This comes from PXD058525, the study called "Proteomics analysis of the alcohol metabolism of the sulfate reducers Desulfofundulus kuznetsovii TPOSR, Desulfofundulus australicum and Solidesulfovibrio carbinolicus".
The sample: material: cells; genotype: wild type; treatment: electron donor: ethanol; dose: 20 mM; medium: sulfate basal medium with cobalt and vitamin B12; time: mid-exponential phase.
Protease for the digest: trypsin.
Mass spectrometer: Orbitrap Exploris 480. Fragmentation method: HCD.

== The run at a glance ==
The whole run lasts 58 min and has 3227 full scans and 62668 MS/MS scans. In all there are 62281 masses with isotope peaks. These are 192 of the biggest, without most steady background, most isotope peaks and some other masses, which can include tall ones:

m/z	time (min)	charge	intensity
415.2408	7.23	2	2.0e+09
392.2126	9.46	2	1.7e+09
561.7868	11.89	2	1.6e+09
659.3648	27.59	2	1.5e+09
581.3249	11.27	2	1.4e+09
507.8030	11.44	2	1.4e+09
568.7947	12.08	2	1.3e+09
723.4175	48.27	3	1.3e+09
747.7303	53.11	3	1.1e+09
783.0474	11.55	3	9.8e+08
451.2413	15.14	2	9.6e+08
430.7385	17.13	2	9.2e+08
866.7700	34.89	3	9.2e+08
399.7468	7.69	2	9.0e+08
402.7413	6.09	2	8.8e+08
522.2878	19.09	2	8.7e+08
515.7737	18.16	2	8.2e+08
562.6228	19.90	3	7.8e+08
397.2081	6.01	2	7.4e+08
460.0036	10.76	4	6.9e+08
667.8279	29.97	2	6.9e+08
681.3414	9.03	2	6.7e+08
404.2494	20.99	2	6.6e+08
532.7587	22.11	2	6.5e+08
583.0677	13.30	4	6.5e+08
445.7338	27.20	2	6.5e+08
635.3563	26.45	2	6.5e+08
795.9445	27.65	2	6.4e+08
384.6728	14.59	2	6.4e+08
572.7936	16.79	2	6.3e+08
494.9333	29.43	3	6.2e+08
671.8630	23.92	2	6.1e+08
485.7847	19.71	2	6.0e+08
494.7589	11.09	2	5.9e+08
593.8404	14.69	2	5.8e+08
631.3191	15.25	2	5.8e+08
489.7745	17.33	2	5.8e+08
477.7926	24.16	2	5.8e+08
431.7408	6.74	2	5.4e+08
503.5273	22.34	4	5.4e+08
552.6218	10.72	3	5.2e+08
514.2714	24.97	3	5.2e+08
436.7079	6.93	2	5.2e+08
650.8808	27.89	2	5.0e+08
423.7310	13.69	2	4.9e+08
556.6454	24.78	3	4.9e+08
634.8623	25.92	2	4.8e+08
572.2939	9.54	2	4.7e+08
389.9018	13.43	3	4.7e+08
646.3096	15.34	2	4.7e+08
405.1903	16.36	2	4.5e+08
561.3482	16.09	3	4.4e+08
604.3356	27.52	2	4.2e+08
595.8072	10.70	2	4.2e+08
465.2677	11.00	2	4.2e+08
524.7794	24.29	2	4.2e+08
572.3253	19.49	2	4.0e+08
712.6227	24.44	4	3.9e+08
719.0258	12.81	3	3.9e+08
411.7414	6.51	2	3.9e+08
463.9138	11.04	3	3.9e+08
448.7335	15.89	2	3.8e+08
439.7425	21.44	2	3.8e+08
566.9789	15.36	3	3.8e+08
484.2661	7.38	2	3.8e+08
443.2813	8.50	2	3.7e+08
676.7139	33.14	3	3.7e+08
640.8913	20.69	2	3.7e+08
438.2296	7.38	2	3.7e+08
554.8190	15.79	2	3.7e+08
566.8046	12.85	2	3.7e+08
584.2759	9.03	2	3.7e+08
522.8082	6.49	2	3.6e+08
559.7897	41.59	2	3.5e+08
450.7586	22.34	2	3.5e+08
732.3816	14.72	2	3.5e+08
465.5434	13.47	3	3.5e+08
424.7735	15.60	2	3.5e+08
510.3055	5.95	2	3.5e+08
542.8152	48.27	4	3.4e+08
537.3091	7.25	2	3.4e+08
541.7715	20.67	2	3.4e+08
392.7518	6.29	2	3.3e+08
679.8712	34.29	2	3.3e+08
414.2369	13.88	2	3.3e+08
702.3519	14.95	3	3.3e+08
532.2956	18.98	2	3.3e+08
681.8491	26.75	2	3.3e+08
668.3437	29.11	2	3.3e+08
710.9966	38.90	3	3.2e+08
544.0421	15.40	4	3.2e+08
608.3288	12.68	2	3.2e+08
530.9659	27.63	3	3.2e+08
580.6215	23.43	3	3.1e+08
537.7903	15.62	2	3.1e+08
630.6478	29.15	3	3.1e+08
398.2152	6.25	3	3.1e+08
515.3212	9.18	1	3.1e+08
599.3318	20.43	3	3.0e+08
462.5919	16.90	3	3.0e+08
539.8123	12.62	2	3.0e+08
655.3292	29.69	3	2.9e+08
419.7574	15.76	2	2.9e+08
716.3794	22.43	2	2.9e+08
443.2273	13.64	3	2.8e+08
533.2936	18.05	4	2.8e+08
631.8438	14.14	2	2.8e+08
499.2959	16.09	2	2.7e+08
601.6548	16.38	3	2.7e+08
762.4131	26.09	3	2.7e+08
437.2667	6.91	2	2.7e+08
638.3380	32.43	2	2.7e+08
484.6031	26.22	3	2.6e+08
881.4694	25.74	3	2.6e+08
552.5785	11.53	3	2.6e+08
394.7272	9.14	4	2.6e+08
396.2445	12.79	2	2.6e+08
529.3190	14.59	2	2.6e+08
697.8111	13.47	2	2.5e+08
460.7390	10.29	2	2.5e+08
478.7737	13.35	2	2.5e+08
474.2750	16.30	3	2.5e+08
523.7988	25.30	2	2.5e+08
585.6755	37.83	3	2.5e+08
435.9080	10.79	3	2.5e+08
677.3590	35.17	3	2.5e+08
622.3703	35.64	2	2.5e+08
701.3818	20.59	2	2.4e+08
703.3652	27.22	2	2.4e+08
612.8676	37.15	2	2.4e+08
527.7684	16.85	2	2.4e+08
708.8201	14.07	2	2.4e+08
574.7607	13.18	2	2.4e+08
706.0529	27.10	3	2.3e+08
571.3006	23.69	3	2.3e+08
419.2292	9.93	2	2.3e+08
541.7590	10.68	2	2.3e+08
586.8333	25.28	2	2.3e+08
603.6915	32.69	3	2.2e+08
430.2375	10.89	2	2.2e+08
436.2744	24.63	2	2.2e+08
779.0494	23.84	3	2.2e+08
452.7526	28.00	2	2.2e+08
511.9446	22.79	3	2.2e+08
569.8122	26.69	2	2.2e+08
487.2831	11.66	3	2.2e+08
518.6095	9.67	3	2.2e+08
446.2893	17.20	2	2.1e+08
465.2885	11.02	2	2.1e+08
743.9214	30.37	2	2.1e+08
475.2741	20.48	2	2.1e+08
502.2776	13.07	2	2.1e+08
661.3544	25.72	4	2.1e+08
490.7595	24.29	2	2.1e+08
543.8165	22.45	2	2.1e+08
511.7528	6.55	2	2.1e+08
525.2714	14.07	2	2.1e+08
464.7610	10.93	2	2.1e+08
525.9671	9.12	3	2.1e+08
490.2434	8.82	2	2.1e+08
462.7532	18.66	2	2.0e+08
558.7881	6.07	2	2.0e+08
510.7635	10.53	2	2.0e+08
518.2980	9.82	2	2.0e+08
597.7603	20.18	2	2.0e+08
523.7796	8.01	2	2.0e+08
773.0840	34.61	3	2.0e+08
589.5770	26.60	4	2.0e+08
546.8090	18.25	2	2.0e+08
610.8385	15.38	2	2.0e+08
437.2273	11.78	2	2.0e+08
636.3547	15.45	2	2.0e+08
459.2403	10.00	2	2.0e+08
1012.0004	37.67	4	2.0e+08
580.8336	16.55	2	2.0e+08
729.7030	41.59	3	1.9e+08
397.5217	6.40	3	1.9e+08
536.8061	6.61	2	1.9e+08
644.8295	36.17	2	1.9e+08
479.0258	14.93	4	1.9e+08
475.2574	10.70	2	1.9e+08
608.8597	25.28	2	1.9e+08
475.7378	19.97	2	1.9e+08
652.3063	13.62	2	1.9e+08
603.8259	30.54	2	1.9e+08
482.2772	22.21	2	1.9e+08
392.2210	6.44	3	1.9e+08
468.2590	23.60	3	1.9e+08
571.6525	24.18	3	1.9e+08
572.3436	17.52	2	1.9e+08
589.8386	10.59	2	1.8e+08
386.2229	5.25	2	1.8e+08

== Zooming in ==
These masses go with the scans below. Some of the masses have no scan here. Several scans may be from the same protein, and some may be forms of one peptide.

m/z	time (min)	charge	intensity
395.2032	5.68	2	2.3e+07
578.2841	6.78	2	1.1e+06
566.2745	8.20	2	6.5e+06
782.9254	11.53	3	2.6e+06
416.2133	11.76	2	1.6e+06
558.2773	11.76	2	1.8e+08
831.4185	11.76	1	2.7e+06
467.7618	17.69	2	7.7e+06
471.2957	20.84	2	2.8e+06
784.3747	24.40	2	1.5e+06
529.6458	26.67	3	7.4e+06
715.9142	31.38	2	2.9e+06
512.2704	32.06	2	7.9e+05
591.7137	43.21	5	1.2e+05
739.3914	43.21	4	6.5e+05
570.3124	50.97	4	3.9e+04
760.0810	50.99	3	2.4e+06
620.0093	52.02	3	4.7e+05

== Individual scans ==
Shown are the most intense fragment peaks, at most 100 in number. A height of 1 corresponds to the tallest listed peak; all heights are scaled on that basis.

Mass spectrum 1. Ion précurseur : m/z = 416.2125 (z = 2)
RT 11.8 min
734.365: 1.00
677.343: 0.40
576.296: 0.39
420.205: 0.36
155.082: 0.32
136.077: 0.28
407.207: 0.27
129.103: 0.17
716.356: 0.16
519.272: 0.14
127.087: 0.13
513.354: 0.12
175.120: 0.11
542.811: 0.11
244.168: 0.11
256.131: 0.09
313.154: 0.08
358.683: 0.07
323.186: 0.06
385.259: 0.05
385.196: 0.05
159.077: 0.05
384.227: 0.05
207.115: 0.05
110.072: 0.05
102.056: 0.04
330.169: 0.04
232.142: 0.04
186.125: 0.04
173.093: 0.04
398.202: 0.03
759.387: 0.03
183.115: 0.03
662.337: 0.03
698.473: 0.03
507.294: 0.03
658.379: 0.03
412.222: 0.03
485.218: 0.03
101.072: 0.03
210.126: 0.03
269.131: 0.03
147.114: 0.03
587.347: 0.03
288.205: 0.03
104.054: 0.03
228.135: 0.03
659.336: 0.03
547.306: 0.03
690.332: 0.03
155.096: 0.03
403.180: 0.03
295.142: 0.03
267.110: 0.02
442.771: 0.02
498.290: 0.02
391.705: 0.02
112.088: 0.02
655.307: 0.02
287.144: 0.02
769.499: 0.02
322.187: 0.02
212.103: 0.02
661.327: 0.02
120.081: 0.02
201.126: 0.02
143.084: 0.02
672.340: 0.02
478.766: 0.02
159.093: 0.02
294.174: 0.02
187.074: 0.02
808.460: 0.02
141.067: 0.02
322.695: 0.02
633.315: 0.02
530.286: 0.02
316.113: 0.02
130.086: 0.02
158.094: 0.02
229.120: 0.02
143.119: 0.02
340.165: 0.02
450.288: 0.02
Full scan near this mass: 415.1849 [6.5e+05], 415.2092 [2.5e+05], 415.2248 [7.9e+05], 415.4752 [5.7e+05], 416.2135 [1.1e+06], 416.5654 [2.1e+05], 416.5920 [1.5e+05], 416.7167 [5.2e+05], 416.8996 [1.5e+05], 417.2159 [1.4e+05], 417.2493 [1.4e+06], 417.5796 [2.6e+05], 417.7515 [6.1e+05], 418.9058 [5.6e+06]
Peptide: PGTGVGMGR (99%)
Assigned peaks:
104.054	immonium M
112.088	immonium R-NH3
127.087	a2
141.067	GT-H2O internal
155.082	b2
158.094	y1-NH3
159.077	GT internal
175.120	y1
228.135	a3
232.142	y2
256.131	b3
295.142	b4-H2O
313.154	b4
330.169	y7-H2O++
358.683	y8-H2O++
384.227	a5
403.180	y4-NH3
407.207	prec-H2O++
412.222	b5
420.205	y4
519.272	y5
576.296	y6
659.336	y7-H2O
677.343	y7
716.356	y8-H2O
734.365	y8

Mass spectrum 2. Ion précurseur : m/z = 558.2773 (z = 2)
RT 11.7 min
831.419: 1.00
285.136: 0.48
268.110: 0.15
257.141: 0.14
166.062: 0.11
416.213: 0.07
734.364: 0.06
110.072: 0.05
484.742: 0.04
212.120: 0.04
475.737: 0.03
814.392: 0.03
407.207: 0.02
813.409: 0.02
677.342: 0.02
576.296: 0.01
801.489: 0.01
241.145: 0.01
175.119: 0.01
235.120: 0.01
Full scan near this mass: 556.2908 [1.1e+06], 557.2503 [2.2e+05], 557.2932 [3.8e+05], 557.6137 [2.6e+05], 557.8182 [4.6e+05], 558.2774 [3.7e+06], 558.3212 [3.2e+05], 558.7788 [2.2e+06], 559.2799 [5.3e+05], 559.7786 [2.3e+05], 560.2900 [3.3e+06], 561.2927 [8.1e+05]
Relative to scan 1, this peptide measures about 284.13 Da heavier. The two peak together, so the shorter may have broken off the longer in the ion source. Shared peaks include that scan's y1, y6, y7 and y8.
Peptide: FHPGTGVGMGR (99%)
Assigned peaks:
110.072	immonium H
175.119	y1
235.120	HP internal
257.141	a2
285.136	b2
407.207	y9-H2O++
416.213	y9++
475.737	y10-H2O++
484.742	y10++
576.296	y6
677.342	y7
734.364	y8
813.409	y9-H2O
814.392	y9-NH3
831.419	y9

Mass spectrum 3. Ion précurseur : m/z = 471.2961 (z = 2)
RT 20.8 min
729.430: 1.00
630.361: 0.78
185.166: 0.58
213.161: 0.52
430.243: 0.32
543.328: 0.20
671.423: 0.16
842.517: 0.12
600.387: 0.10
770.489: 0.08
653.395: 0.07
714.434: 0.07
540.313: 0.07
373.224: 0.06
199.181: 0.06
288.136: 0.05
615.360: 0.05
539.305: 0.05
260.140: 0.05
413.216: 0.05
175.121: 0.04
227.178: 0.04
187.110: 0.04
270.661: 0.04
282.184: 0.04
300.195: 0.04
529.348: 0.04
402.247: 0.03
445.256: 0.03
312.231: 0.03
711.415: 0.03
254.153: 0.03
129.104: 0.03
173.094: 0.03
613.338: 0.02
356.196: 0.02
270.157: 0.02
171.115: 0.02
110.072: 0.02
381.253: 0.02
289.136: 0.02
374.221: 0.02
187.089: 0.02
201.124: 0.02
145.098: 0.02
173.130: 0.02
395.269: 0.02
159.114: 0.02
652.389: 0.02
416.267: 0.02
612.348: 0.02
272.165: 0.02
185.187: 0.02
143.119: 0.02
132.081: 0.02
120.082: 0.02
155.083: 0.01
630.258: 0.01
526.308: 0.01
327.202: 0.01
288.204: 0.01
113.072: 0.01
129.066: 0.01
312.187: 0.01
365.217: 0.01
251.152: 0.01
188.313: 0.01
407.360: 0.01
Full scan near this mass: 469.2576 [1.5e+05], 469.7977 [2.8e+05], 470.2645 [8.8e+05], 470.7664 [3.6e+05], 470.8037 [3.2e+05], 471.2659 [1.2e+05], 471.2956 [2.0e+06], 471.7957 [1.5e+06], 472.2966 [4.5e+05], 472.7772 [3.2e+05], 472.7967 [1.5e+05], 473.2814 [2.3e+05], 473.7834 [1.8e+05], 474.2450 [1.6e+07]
Peptide: VLVSLGPTR (99%)
Assigned peaks:
143.119	LG-CO internal
155.083	GP internal
159.114	VS-CO internal
171.115	LG internal
173.130	SL-CO internal
175.121	y1
185.166	a2
187.110	VS internal
201.124	SL internal
213.161	b2
272.165	y5++
282.184	LVS-H2O internal
300.195	LVS internal
312.231	b3
356.196	y3-NH3
365.217	y7++
373.224	y3
381.253	b4-H2O
413.216	y4-NH3
430.243	y4
526.308	y5-NH3
543.328	y5
612.348	y6-H2O
613.338	y6-NH3
630.361	y6
711.415	y7-H2O
729.430	y7
842.517	y8

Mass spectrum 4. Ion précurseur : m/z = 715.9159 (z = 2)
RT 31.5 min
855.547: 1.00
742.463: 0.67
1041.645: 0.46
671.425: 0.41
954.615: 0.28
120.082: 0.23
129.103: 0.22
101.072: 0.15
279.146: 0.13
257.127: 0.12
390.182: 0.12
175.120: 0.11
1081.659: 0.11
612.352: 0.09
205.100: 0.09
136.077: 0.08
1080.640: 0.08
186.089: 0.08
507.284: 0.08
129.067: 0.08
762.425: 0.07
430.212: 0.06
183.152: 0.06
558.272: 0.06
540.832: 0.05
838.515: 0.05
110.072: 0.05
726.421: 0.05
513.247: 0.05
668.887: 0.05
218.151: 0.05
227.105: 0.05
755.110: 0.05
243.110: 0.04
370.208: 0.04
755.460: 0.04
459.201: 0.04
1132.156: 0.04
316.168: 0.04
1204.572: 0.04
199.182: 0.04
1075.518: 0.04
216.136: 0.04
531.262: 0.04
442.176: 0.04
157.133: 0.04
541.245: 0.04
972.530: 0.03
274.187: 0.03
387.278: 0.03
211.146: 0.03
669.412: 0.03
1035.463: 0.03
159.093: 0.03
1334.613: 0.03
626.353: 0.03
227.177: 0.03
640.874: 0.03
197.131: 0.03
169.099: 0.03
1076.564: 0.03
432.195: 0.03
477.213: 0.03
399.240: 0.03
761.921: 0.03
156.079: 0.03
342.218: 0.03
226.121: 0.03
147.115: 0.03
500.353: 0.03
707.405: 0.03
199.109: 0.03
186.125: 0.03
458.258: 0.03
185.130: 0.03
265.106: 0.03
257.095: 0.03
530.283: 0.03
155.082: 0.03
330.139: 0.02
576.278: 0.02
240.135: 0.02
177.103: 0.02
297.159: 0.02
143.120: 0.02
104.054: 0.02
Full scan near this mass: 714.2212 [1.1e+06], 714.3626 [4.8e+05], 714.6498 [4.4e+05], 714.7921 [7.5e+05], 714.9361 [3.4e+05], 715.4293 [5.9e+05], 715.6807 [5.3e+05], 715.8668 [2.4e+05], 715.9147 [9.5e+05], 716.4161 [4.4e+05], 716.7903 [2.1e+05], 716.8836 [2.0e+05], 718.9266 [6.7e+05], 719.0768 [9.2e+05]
Peptide: FGGQSVLAGNILVR (99%)
Assigned peaks:
101.072	immonium Q
120.082	immonium F
129.067	AG internal
157.133	LA-CO internal
175.120	y1
177.103	a2
185.130	LA internal
186.089	GQ internal
199.182	IL-CO internal
205.100	b2
227.177	IL internal
243.110	GGQ internal
274.187	y2
387.278	y3
390.182	b4
459.201	b5-H2O
477.213	b5
500.353	y4
558.272	b6-H2O
576.278	b6
671.425	y6
707.405	prec-NH3++
742.463	y7
838.515	y8-NH3
855.547	y8
954.615	y9
1041.645	y10

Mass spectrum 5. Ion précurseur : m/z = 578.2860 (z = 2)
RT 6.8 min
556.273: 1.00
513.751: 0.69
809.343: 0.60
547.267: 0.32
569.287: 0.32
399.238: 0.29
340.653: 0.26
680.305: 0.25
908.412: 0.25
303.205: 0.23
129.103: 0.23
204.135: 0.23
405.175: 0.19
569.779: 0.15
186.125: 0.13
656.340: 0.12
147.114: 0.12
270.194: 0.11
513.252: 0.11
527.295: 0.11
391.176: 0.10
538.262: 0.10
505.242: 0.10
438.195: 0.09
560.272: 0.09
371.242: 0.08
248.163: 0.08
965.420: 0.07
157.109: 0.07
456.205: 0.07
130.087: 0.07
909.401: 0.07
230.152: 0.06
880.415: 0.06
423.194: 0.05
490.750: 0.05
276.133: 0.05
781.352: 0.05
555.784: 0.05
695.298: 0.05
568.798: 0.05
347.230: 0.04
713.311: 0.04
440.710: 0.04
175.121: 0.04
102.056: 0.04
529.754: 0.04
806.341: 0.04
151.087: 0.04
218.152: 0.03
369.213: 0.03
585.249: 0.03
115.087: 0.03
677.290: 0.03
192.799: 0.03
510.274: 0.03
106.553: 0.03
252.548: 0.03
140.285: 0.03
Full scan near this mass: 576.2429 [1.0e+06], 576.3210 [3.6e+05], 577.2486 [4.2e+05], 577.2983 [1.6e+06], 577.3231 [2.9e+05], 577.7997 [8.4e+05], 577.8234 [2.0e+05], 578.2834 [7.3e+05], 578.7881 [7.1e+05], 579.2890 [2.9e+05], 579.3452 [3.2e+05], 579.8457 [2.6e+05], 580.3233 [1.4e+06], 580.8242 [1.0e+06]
Peptide: no peptide assigned

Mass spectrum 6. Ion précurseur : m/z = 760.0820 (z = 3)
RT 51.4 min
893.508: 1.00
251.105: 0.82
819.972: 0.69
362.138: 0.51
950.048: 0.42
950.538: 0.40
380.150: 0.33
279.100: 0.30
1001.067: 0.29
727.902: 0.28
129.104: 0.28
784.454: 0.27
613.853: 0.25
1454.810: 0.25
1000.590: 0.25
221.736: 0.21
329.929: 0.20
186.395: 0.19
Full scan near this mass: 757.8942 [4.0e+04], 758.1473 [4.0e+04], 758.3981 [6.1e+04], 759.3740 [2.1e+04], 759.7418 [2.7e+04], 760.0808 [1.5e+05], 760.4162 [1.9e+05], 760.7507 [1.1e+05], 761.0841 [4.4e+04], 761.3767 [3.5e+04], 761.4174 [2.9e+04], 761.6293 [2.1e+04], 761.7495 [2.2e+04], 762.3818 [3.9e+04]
Peptide: DYTLFALIDGVVKFEKYTR (90%)
Assigned peaks:
251.105	a2
279.100	b2
362.138	b3-H2O
380.150	b3
613.853	y10++
784.454	y13++
819.972	y14++
893.508	y15++
950.048	y16++
1454.810	y12

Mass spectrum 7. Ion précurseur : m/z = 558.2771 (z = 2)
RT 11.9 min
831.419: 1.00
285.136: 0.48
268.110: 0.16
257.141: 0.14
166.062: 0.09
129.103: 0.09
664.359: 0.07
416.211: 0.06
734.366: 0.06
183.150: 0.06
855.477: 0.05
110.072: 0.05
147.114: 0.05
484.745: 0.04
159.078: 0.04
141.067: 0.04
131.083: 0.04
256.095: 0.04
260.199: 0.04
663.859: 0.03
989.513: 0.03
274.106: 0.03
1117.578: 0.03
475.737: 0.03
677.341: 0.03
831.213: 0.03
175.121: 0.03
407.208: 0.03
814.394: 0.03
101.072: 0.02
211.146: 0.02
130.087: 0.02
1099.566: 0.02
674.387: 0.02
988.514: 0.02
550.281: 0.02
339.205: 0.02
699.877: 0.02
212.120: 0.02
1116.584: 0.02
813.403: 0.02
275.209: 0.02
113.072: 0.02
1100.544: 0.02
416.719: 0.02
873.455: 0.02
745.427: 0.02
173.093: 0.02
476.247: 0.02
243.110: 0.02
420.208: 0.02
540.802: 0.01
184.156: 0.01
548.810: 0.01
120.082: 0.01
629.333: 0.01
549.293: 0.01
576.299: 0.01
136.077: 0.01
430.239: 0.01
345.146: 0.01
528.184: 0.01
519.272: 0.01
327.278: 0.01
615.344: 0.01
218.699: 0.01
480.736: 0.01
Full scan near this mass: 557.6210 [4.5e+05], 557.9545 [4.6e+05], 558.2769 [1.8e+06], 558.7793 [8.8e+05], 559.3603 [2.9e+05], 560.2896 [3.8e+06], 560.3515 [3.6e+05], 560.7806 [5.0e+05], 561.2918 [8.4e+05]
Same precursor as scan 2 and at about the same time. Shared peaks include scan 2's b2, y1, y6, y7, y8, y9, y9++ and y10++.
Peptide: FHPGTGVGMGR (99%)
Assigned peaks:
110.072	immonium H
120.082	immonium F
131.083	GT-CO internal
141.067	GT-H2O internal
159.078	GT internal
175.121	y1
257.141	a2
285.136	b2
407.208	y9-H2O++
416.211	y9++
420.208	y4
475.737	y10-H2O++
484.745	y10++
519.272	y5
576.299	y6
677.341	y7
734.366	y8
813.403	y9-H2O
814.394	y9-NH3
831.419	y9

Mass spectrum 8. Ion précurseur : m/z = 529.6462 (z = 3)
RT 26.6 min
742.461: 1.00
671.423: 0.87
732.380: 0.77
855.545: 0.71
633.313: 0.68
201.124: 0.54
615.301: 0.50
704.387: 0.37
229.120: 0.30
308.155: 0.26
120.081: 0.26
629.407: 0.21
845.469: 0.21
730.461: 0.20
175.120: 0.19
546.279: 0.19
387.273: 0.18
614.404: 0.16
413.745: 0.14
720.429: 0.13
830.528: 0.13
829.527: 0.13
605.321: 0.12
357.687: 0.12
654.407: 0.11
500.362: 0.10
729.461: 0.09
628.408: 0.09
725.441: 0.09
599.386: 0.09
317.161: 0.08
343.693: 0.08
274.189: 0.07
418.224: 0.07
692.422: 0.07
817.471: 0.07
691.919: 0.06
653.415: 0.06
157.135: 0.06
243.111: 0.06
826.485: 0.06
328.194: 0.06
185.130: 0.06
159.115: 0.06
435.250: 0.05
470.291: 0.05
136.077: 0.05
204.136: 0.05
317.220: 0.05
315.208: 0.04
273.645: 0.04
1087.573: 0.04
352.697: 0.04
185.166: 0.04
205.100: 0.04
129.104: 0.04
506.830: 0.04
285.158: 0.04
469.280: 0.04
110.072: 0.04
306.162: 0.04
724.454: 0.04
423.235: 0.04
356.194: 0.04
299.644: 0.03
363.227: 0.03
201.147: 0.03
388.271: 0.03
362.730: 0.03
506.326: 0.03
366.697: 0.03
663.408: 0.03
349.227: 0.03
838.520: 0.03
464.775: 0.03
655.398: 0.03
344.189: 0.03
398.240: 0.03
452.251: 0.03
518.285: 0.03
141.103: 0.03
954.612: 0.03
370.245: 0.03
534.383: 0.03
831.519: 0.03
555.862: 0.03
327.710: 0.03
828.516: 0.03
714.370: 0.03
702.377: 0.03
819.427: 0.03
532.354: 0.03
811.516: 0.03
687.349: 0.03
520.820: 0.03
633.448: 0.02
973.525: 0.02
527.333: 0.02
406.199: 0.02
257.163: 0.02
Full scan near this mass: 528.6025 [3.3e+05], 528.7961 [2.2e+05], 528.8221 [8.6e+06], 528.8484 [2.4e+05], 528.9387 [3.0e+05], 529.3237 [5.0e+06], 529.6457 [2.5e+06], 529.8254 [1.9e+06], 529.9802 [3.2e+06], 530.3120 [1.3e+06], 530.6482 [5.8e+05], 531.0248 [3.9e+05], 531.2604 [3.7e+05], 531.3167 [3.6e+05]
Against scan 4, the neutral mass is about 156.10 Da heavier. Recurring here: scan 4's y1, y2, y3, y4, y6, y7, y8 and y9. Moved by the same mass: scan 4's b4 to 546.279 (b5 here), b5 to 633.313 (b6 here), b6 to 732.380 (b7 here).
Peptide: RFGGQSVLAGNILVR (99%)
Assigned peaks:
120.081	immonium F
157.135	LA-CO internal
175.120	y1
185.130	LA internal
205.100	FG internal
243.111	GGQ internal
257.163	y2-NH3
273.645	b5++
274.189	y2
285.158	GNI internal
308.155	b6-H2O++
317.161	b6++
356.194	LAGN internal
357.687	b7-H2O++
363.227	y7-NH3++
366.697	b7++
370.245	y3-NH3
387.273	y3
398.240	GNIL internal
418.224	b4
423.235	b8++
500.362	y4
518.285	a5
546.279	b5
605.321	a6
614.404	y5
615.301	b6-H2O
633.313	b6
654.407	y6-NH3
671.423	y6
704.387	a7
714.370	b7-H2O
725.441	y7-NH3
732.380	b7
742.461	y7
817.471	a8
838.520	y8-NH3
845.469	b8
855.545	y8
954.612	y9
973.525	b10
1087.573	b11

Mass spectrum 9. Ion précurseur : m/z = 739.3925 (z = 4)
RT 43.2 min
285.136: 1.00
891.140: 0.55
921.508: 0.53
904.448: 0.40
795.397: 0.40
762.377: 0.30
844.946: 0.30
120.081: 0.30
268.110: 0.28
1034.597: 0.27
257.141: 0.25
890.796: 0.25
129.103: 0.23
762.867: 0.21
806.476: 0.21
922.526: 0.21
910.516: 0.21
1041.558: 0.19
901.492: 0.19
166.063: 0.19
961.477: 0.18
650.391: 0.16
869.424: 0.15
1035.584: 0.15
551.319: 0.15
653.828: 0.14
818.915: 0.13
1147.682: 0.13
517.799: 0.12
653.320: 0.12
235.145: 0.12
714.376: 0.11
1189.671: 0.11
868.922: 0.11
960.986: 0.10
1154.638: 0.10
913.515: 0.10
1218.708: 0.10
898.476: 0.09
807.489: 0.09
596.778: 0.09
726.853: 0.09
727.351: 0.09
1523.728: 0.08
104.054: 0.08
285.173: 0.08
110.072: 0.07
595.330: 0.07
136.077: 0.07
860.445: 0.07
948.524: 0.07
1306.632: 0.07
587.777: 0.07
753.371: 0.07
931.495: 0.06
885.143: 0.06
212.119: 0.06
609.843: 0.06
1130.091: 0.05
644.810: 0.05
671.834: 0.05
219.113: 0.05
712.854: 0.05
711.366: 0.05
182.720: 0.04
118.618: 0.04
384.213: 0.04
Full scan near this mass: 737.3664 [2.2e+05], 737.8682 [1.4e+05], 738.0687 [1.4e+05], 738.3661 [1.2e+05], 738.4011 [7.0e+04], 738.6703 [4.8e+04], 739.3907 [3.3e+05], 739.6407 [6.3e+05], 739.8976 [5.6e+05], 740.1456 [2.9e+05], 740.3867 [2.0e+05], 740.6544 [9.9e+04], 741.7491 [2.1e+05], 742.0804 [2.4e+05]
Peptide: FHPGTGVGMGRDYTLFALIDGVVKFEK (90%)
Assigned peaks:
104.054	immonium M
110.072	immonium H
120.081	immonium F
129.103	y1-H2O
136.077	immonium Y
212.119	y3++
219.113	FA internal
257.141	a2
285.136	b2
517.799	y9++
551.319	y4
650.391	y5
753.371	b8
806.476	y7
868.922	b16++
869.424	b16++ M+1
890.796	y25+++
904.448	b17++
921.508	y8
960.986	b18++
1034.597	y9
1130.091	y20++
1147.682	y10
1218.708	y11
Probably mixed in: LAAERGALAGMLLVDDAVYLAKPEIAER, 4+, precursor 739.66. Ions: b10 910.516, y8 913.515, b11 1041.558, b12 1154.638

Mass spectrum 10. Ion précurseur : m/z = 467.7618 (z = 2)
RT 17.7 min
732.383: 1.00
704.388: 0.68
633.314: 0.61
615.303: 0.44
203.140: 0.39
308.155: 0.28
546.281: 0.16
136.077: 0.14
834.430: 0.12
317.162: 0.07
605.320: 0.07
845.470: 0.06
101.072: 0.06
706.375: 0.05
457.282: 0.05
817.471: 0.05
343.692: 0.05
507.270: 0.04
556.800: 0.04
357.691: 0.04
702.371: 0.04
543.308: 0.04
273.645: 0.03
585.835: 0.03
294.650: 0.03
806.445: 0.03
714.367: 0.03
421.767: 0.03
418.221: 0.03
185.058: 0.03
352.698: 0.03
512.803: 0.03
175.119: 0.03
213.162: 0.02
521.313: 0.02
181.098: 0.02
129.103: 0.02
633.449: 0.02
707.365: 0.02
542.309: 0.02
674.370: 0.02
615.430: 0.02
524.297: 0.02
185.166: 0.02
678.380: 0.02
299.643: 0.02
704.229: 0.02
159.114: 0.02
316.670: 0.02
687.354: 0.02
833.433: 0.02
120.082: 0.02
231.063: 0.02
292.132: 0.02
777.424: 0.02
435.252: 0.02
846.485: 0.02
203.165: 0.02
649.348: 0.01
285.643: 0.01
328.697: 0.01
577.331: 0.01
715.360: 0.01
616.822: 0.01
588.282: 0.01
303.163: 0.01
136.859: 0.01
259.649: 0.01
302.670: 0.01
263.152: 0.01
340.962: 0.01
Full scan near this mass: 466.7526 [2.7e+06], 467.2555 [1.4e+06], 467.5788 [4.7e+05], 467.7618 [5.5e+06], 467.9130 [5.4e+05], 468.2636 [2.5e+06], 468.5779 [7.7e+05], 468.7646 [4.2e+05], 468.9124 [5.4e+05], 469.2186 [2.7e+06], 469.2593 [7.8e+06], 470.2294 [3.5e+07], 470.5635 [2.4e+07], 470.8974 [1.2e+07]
Compared with scan 8, this peptide measures about 652.41 Da lighter. The peaks in common include that scan's b4, b5, b5++, b6, b6++, b7 and b8. Shifted by that mass: scan 8's y8 to 203.140 (y2 here).
Peptide: RFGGQSVLA (95%)
Assigned peaks:
101.072	immonium Q
120.082	immonium F
185.166	VL-CO internal
203.140	y2
213.162	VL internal
273.645	b5++
308.155	b6-H2O++
317.162	b6++
357.691	b7-H2O++
418.221	b4
546.281	b5
605.320	a6
615.303	b6-H2O
633.314	b6
704.388	a7
714.367	b7-H2O
715.360	b7-NH3
732.383	b7
817.471	a8
845.470	b8

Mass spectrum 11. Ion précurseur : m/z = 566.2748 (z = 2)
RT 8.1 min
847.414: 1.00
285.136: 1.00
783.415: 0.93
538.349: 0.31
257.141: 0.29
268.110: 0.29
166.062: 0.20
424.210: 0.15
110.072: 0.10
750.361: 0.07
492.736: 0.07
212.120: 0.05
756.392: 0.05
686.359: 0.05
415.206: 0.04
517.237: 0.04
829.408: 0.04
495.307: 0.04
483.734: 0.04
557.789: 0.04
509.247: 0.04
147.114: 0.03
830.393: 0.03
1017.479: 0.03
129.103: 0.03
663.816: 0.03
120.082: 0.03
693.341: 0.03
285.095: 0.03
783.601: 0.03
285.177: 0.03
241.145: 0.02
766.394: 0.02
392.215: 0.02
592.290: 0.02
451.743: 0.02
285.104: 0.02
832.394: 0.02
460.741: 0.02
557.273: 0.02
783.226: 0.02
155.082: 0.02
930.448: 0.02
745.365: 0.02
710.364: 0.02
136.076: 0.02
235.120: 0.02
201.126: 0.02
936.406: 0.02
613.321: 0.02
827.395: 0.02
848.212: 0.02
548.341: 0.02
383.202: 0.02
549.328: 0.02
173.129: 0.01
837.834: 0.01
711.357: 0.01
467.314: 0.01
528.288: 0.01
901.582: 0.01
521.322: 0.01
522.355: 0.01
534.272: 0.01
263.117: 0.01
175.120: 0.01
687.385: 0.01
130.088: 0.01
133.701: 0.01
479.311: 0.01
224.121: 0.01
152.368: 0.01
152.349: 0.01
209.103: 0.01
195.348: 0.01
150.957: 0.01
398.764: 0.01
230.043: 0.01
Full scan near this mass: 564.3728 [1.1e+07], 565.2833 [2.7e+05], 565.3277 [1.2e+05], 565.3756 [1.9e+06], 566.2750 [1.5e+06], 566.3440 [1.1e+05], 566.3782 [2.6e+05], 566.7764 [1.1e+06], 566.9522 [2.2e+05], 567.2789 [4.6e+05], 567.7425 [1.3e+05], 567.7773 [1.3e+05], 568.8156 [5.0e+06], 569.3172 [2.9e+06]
Against scan 2, this peptide measures about 16.00 Da heavier. Recurring here: that scan's b2 and y1. Moved by the same mass, divided by the ion's charge: scan 2's y6 to 592.290, y7 to 693.341, y8 to 750.361, y9 to 847.414, y9++ to 424.210.
Peptide: FHPGTGVGM(+15.99)GR (99%)
Assigned peaks:
110.072	immonium H
120.082	immonium F
155.082	PG internal
175.120	y1
235.120	HP internal
257.141	a2
285.136	b2
415.206	y9-H2O++
424.210	y9++
460.741	y10-CH4SO++
483.734	y10-H2O++
492.736	y10++
534.272	prec-CH4SO++
557.273	prec-H2O++
592.290	y6
686.359	y8-CH4SO
693.341	y7
750.361	y8
783.415	y9-CH4SO
829.408	y9-H2O
830.393	y9-NH3
847.414	y9

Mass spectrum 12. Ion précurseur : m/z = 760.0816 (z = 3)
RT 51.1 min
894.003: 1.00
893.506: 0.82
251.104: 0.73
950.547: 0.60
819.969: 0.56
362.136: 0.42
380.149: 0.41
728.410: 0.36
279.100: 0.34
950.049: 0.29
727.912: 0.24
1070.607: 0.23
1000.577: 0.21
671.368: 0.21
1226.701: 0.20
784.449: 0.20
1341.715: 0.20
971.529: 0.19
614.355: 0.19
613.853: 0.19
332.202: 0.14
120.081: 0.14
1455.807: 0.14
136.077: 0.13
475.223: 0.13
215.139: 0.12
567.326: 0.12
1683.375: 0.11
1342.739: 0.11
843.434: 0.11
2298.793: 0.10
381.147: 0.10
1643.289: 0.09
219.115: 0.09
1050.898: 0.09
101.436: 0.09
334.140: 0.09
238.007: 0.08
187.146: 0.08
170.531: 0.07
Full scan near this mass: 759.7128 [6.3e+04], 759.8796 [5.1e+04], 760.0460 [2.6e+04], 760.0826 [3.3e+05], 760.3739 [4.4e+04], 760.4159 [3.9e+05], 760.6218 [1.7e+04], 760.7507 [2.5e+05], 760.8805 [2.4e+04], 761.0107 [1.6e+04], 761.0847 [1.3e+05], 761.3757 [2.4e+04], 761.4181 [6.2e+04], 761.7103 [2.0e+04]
Same precursor as scan 6 and at about the same time. Recurring here: that scan's b2, b3, y10++, y13++, y14++, y15++ and y16++.
Peptide: DYTLFALIDGVVKFEKYTR (99%)
Assigned peaks:
120.081	immonium F
136.077	immonium Y
187.146	TL-CO internal
215.139	TL internal
219.115	FA internal
251.104	a2
279.100	b2
332.202	LFA internal
362.136	b3-H2O
380.149	b3
475.223	b4-H2O
567.326	y4
613.853	y10++
614.355	y10++ M+1
671.368	y11++
727.912	y12++
728.410	y12++ M+1
784.449	y13++
819.969	y14++
843.434	y6
893.506	y15++
894.003	y15++ M+1
950.049	y16++
950.547	y16++ M+1
971.529	y7
1000.577	y17++
1070.607	y8
1226.701	y10
1341.715	y11

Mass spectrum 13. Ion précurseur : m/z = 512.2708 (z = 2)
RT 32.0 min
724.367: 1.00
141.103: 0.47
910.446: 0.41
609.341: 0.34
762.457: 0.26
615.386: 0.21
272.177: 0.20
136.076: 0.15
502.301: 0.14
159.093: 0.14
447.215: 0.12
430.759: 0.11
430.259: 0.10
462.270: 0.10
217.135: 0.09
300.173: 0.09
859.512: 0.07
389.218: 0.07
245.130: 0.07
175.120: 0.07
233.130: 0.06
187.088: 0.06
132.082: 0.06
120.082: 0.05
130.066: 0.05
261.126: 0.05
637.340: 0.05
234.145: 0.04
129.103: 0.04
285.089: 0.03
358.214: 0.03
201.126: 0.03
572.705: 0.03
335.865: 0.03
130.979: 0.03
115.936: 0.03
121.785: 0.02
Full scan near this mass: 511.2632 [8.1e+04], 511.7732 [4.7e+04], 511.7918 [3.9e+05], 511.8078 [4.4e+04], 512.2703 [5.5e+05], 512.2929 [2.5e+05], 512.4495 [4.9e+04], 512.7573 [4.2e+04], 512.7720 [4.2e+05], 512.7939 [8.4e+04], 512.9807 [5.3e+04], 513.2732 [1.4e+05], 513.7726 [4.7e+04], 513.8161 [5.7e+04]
Peptide: IWDFSIRS (98%)
Assigned peaks:
120.082	immonium F
159.093	immonium W
201.126	SI internal
245.130	y2-NH3
272.177	a2
300.173	b2
358.214	y3-NH3
447.215	y7-NH3++
462.270	y4
609.341	y5
724.367	y6
910.446	y7
Probably mixed in: YPFLLVDR, 2+, precursor 511.79. Ions: y1 175.120, b2 261.126, y3 389.218, y4 502.301, y5 615.386, y6 762.457, y7 859.512

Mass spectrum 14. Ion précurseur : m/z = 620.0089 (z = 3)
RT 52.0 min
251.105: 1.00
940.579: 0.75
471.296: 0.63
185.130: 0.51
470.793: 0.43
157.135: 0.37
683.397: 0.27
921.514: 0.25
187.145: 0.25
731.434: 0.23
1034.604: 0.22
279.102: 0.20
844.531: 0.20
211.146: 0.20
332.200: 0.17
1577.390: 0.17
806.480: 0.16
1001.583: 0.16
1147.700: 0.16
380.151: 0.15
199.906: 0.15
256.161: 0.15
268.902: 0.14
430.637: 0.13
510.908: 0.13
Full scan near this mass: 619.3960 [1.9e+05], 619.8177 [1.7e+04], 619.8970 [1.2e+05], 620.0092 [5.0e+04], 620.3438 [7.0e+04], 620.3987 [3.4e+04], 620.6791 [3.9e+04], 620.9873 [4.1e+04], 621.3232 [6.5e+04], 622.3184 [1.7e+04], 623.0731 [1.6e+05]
Compared with scan 12, this peptide measures about 420.22 Da lighter. Shared peaks include that scan's b2 and b3. Moved by the same mass, divided by the ion's charge: scan 12's y10 to 806.480 (y7 here), y11 to 921.514 (y8 here), y15++ to 683.397 (y12++ here).
Peptide: DYTLFALIDGVVKFEK (90%)
Assigned peaks:
251.105	a2
279.102	b2
332.200	LFA internal
380.151	b3
683.397	y12++
731.434	y13-NH3++
806.480	y7
921.514	y8
1034.604	y9
1147.700	y10

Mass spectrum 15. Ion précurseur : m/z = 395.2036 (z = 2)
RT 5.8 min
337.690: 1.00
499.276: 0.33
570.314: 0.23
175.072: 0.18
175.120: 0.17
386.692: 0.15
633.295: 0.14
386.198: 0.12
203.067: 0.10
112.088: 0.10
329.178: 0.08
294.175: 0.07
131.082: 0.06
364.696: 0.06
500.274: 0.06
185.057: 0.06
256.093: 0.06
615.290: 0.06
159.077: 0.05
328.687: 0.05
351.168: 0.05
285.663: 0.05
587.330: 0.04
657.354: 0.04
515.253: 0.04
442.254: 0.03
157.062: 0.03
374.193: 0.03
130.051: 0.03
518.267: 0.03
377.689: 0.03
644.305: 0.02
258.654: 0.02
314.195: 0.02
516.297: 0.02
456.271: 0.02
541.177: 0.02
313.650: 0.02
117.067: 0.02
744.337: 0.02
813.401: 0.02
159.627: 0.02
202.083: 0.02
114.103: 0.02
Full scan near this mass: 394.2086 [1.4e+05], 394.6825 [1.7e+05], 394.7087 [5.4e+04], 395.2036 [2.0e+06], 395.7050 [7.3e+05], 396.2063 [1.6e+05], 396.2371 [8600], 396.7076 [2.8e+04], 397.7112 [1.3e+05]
Peptide: DSAGQRR (70%); else something unlisted (30%)
Assigned peaks:
112.088	immonium R-NH3
131.082	SA-CO internal
159.077	SA internal
175.072	a2
175.120	y1
185.057	b2-H2O
203.067	b2
256.093	b3-H2O
258.654	y4++
285.663	y5-NH3++
294.175	y5++
314.195	y2-NH3
328.687	y6-H2O++
329.178	y6-NH3++
337.690	y6++
386.198	prec-H2O++
386.692	prec-NH3++
442.254	y3-NH3
499.276	y4-NH3
516.297	y4
570.314	y5-NH3
587.330	y5
615.290	b6
657.354	y6-NH3

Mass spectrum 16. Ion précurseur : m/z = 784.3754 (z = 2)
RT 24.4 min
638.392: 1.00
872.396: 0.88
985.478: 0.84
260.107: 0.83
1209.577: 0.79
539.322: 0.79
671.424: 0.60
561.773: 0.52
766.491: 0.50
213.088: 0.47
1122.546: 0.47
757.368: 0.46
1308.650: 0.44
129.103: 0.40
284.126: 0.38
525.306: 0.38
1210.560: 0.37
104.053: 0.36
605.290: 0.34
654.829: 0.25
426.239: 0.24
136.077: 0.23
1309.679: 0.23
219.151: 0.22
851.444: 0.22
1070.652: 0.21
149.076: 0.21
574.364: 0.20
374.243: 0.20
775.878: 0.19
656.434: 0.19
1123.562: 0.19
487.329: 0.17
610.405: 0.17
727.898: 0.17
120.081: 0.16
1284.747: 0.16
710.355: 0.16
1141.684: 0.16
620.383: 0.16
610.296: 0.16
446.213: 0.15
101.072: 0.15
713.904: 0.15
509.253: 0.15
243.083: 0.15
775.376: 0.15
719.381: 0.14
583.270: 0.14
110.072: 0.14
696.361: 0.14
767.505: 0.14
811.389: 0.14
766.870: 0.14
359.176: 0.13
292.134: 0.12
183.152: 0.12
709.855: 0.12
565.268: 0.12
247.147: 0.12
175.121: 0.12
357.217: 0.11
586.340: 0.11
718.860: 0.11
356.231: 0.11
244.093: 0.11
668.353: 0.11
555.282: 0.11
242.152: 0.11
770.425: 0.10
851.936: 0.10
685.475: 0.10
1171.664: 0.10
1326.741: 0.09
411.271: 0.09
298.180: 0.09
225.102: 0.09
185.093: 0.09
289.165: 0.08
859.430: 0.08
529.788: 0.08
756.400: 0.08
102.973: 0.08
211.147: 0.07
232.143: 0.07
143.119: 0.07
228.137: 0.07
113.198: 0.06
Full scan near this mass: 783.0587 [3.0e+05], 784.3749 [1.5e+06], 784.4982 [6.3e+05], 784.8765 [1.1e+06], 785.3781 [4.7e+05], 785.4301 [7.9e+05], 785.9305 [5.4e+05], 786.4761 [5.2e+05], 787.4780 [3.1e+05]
Peptide: MQVSHLDFTGYGGR (99%)
Assigned peaks:
101.072	immonium Q
104.053	immonium M
110.072	immonium H
120.081	immonium F
136.077	immonium Y
175.121	y1
225.102	SH internal
228.137	QV internal
232.143	y2
243.083	b2-NH3
260.107	b2
289.165	y3
359.176	b3
446.213	b4
509.253	y5
561.773	y10++
565.268	b5-H2O
583.270	b5
605.290	y11++
610.296	y6
654.829	y12++
696.361	b6
709.855	y13-H2O++
710.355	y13-NH3++
718.860	y13++
757.368	y7
775.376	prec-H2O++
775.878	prec-NH3++
811.389	b7
872.396	y8
985.478	y9
1122.546	y10
1209.577	y11
1308.650	y12

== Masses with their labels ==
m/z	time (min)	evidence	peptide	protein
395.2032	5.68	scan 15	DSAGQRR (uncertain)	rpmA, if the peptide is right
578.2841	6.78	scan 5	unknown	-
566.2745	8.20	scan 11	FHPGTGVGM(+15.99)GR	rpmA
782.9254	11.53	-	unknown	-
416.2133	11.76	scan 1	PGTGVGMGR	rpmA
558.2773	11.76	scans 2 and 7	FHPGTGVGMGR	rpmA
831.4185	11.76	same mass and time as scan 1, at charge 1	PGTGVGMGR	rpmA
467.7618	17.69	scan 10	RFGGQSVLA	rpmA
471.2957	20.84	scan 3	VLVSLGPTR	coaBC
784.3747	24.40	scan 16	MQVSHLDFTGYGGR	coaBC
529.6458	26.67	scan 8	RFGGQSVLAGNILVR	rpmA
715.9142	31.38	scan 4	FGGQSVLAGNILVR	rpmA
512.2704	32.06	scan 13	IWDFSIRS	coaBC
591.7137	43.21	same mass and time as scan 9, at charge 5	FHPGTGVGMGRDYTLFALIDGVVKFEK	rpmA
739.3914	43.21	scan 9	FHPGTGVGMGRDYTLFALIDGVVKFEK	rpmA
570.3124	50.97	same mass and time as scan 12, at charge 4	DYTLFALIDGVVKFEKYTR	rpmA
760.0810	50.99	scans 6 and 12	DYTLFALIDGVVKFEKYTR	rpmA
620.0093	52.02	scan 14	DYTLFALIDGVVKFEK	rpmA

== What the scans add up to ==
- Scans 1, 2, 4, 6, 7, 8, 9, 10, 11, 12 and 14: 8 peptides of Large ribosomal subunit protein bL27 (rpmA, A0A4P6HGY1, Solidesulfovibrio carbinolicus). These scans cover residues 25-39 and 45-74 of its 93 residues. Scan 15 may belong here too.
- Scans 3, 13 and 16: 3 peptides of Coenzyme A biosynthesis bifunctional protein CoaBC (coaBC, A0A4P6HGY0, Solidesulfovibrio carbinolicus). These scans cover residues 1-14, 197-205 and 399-406 of its 406 residues.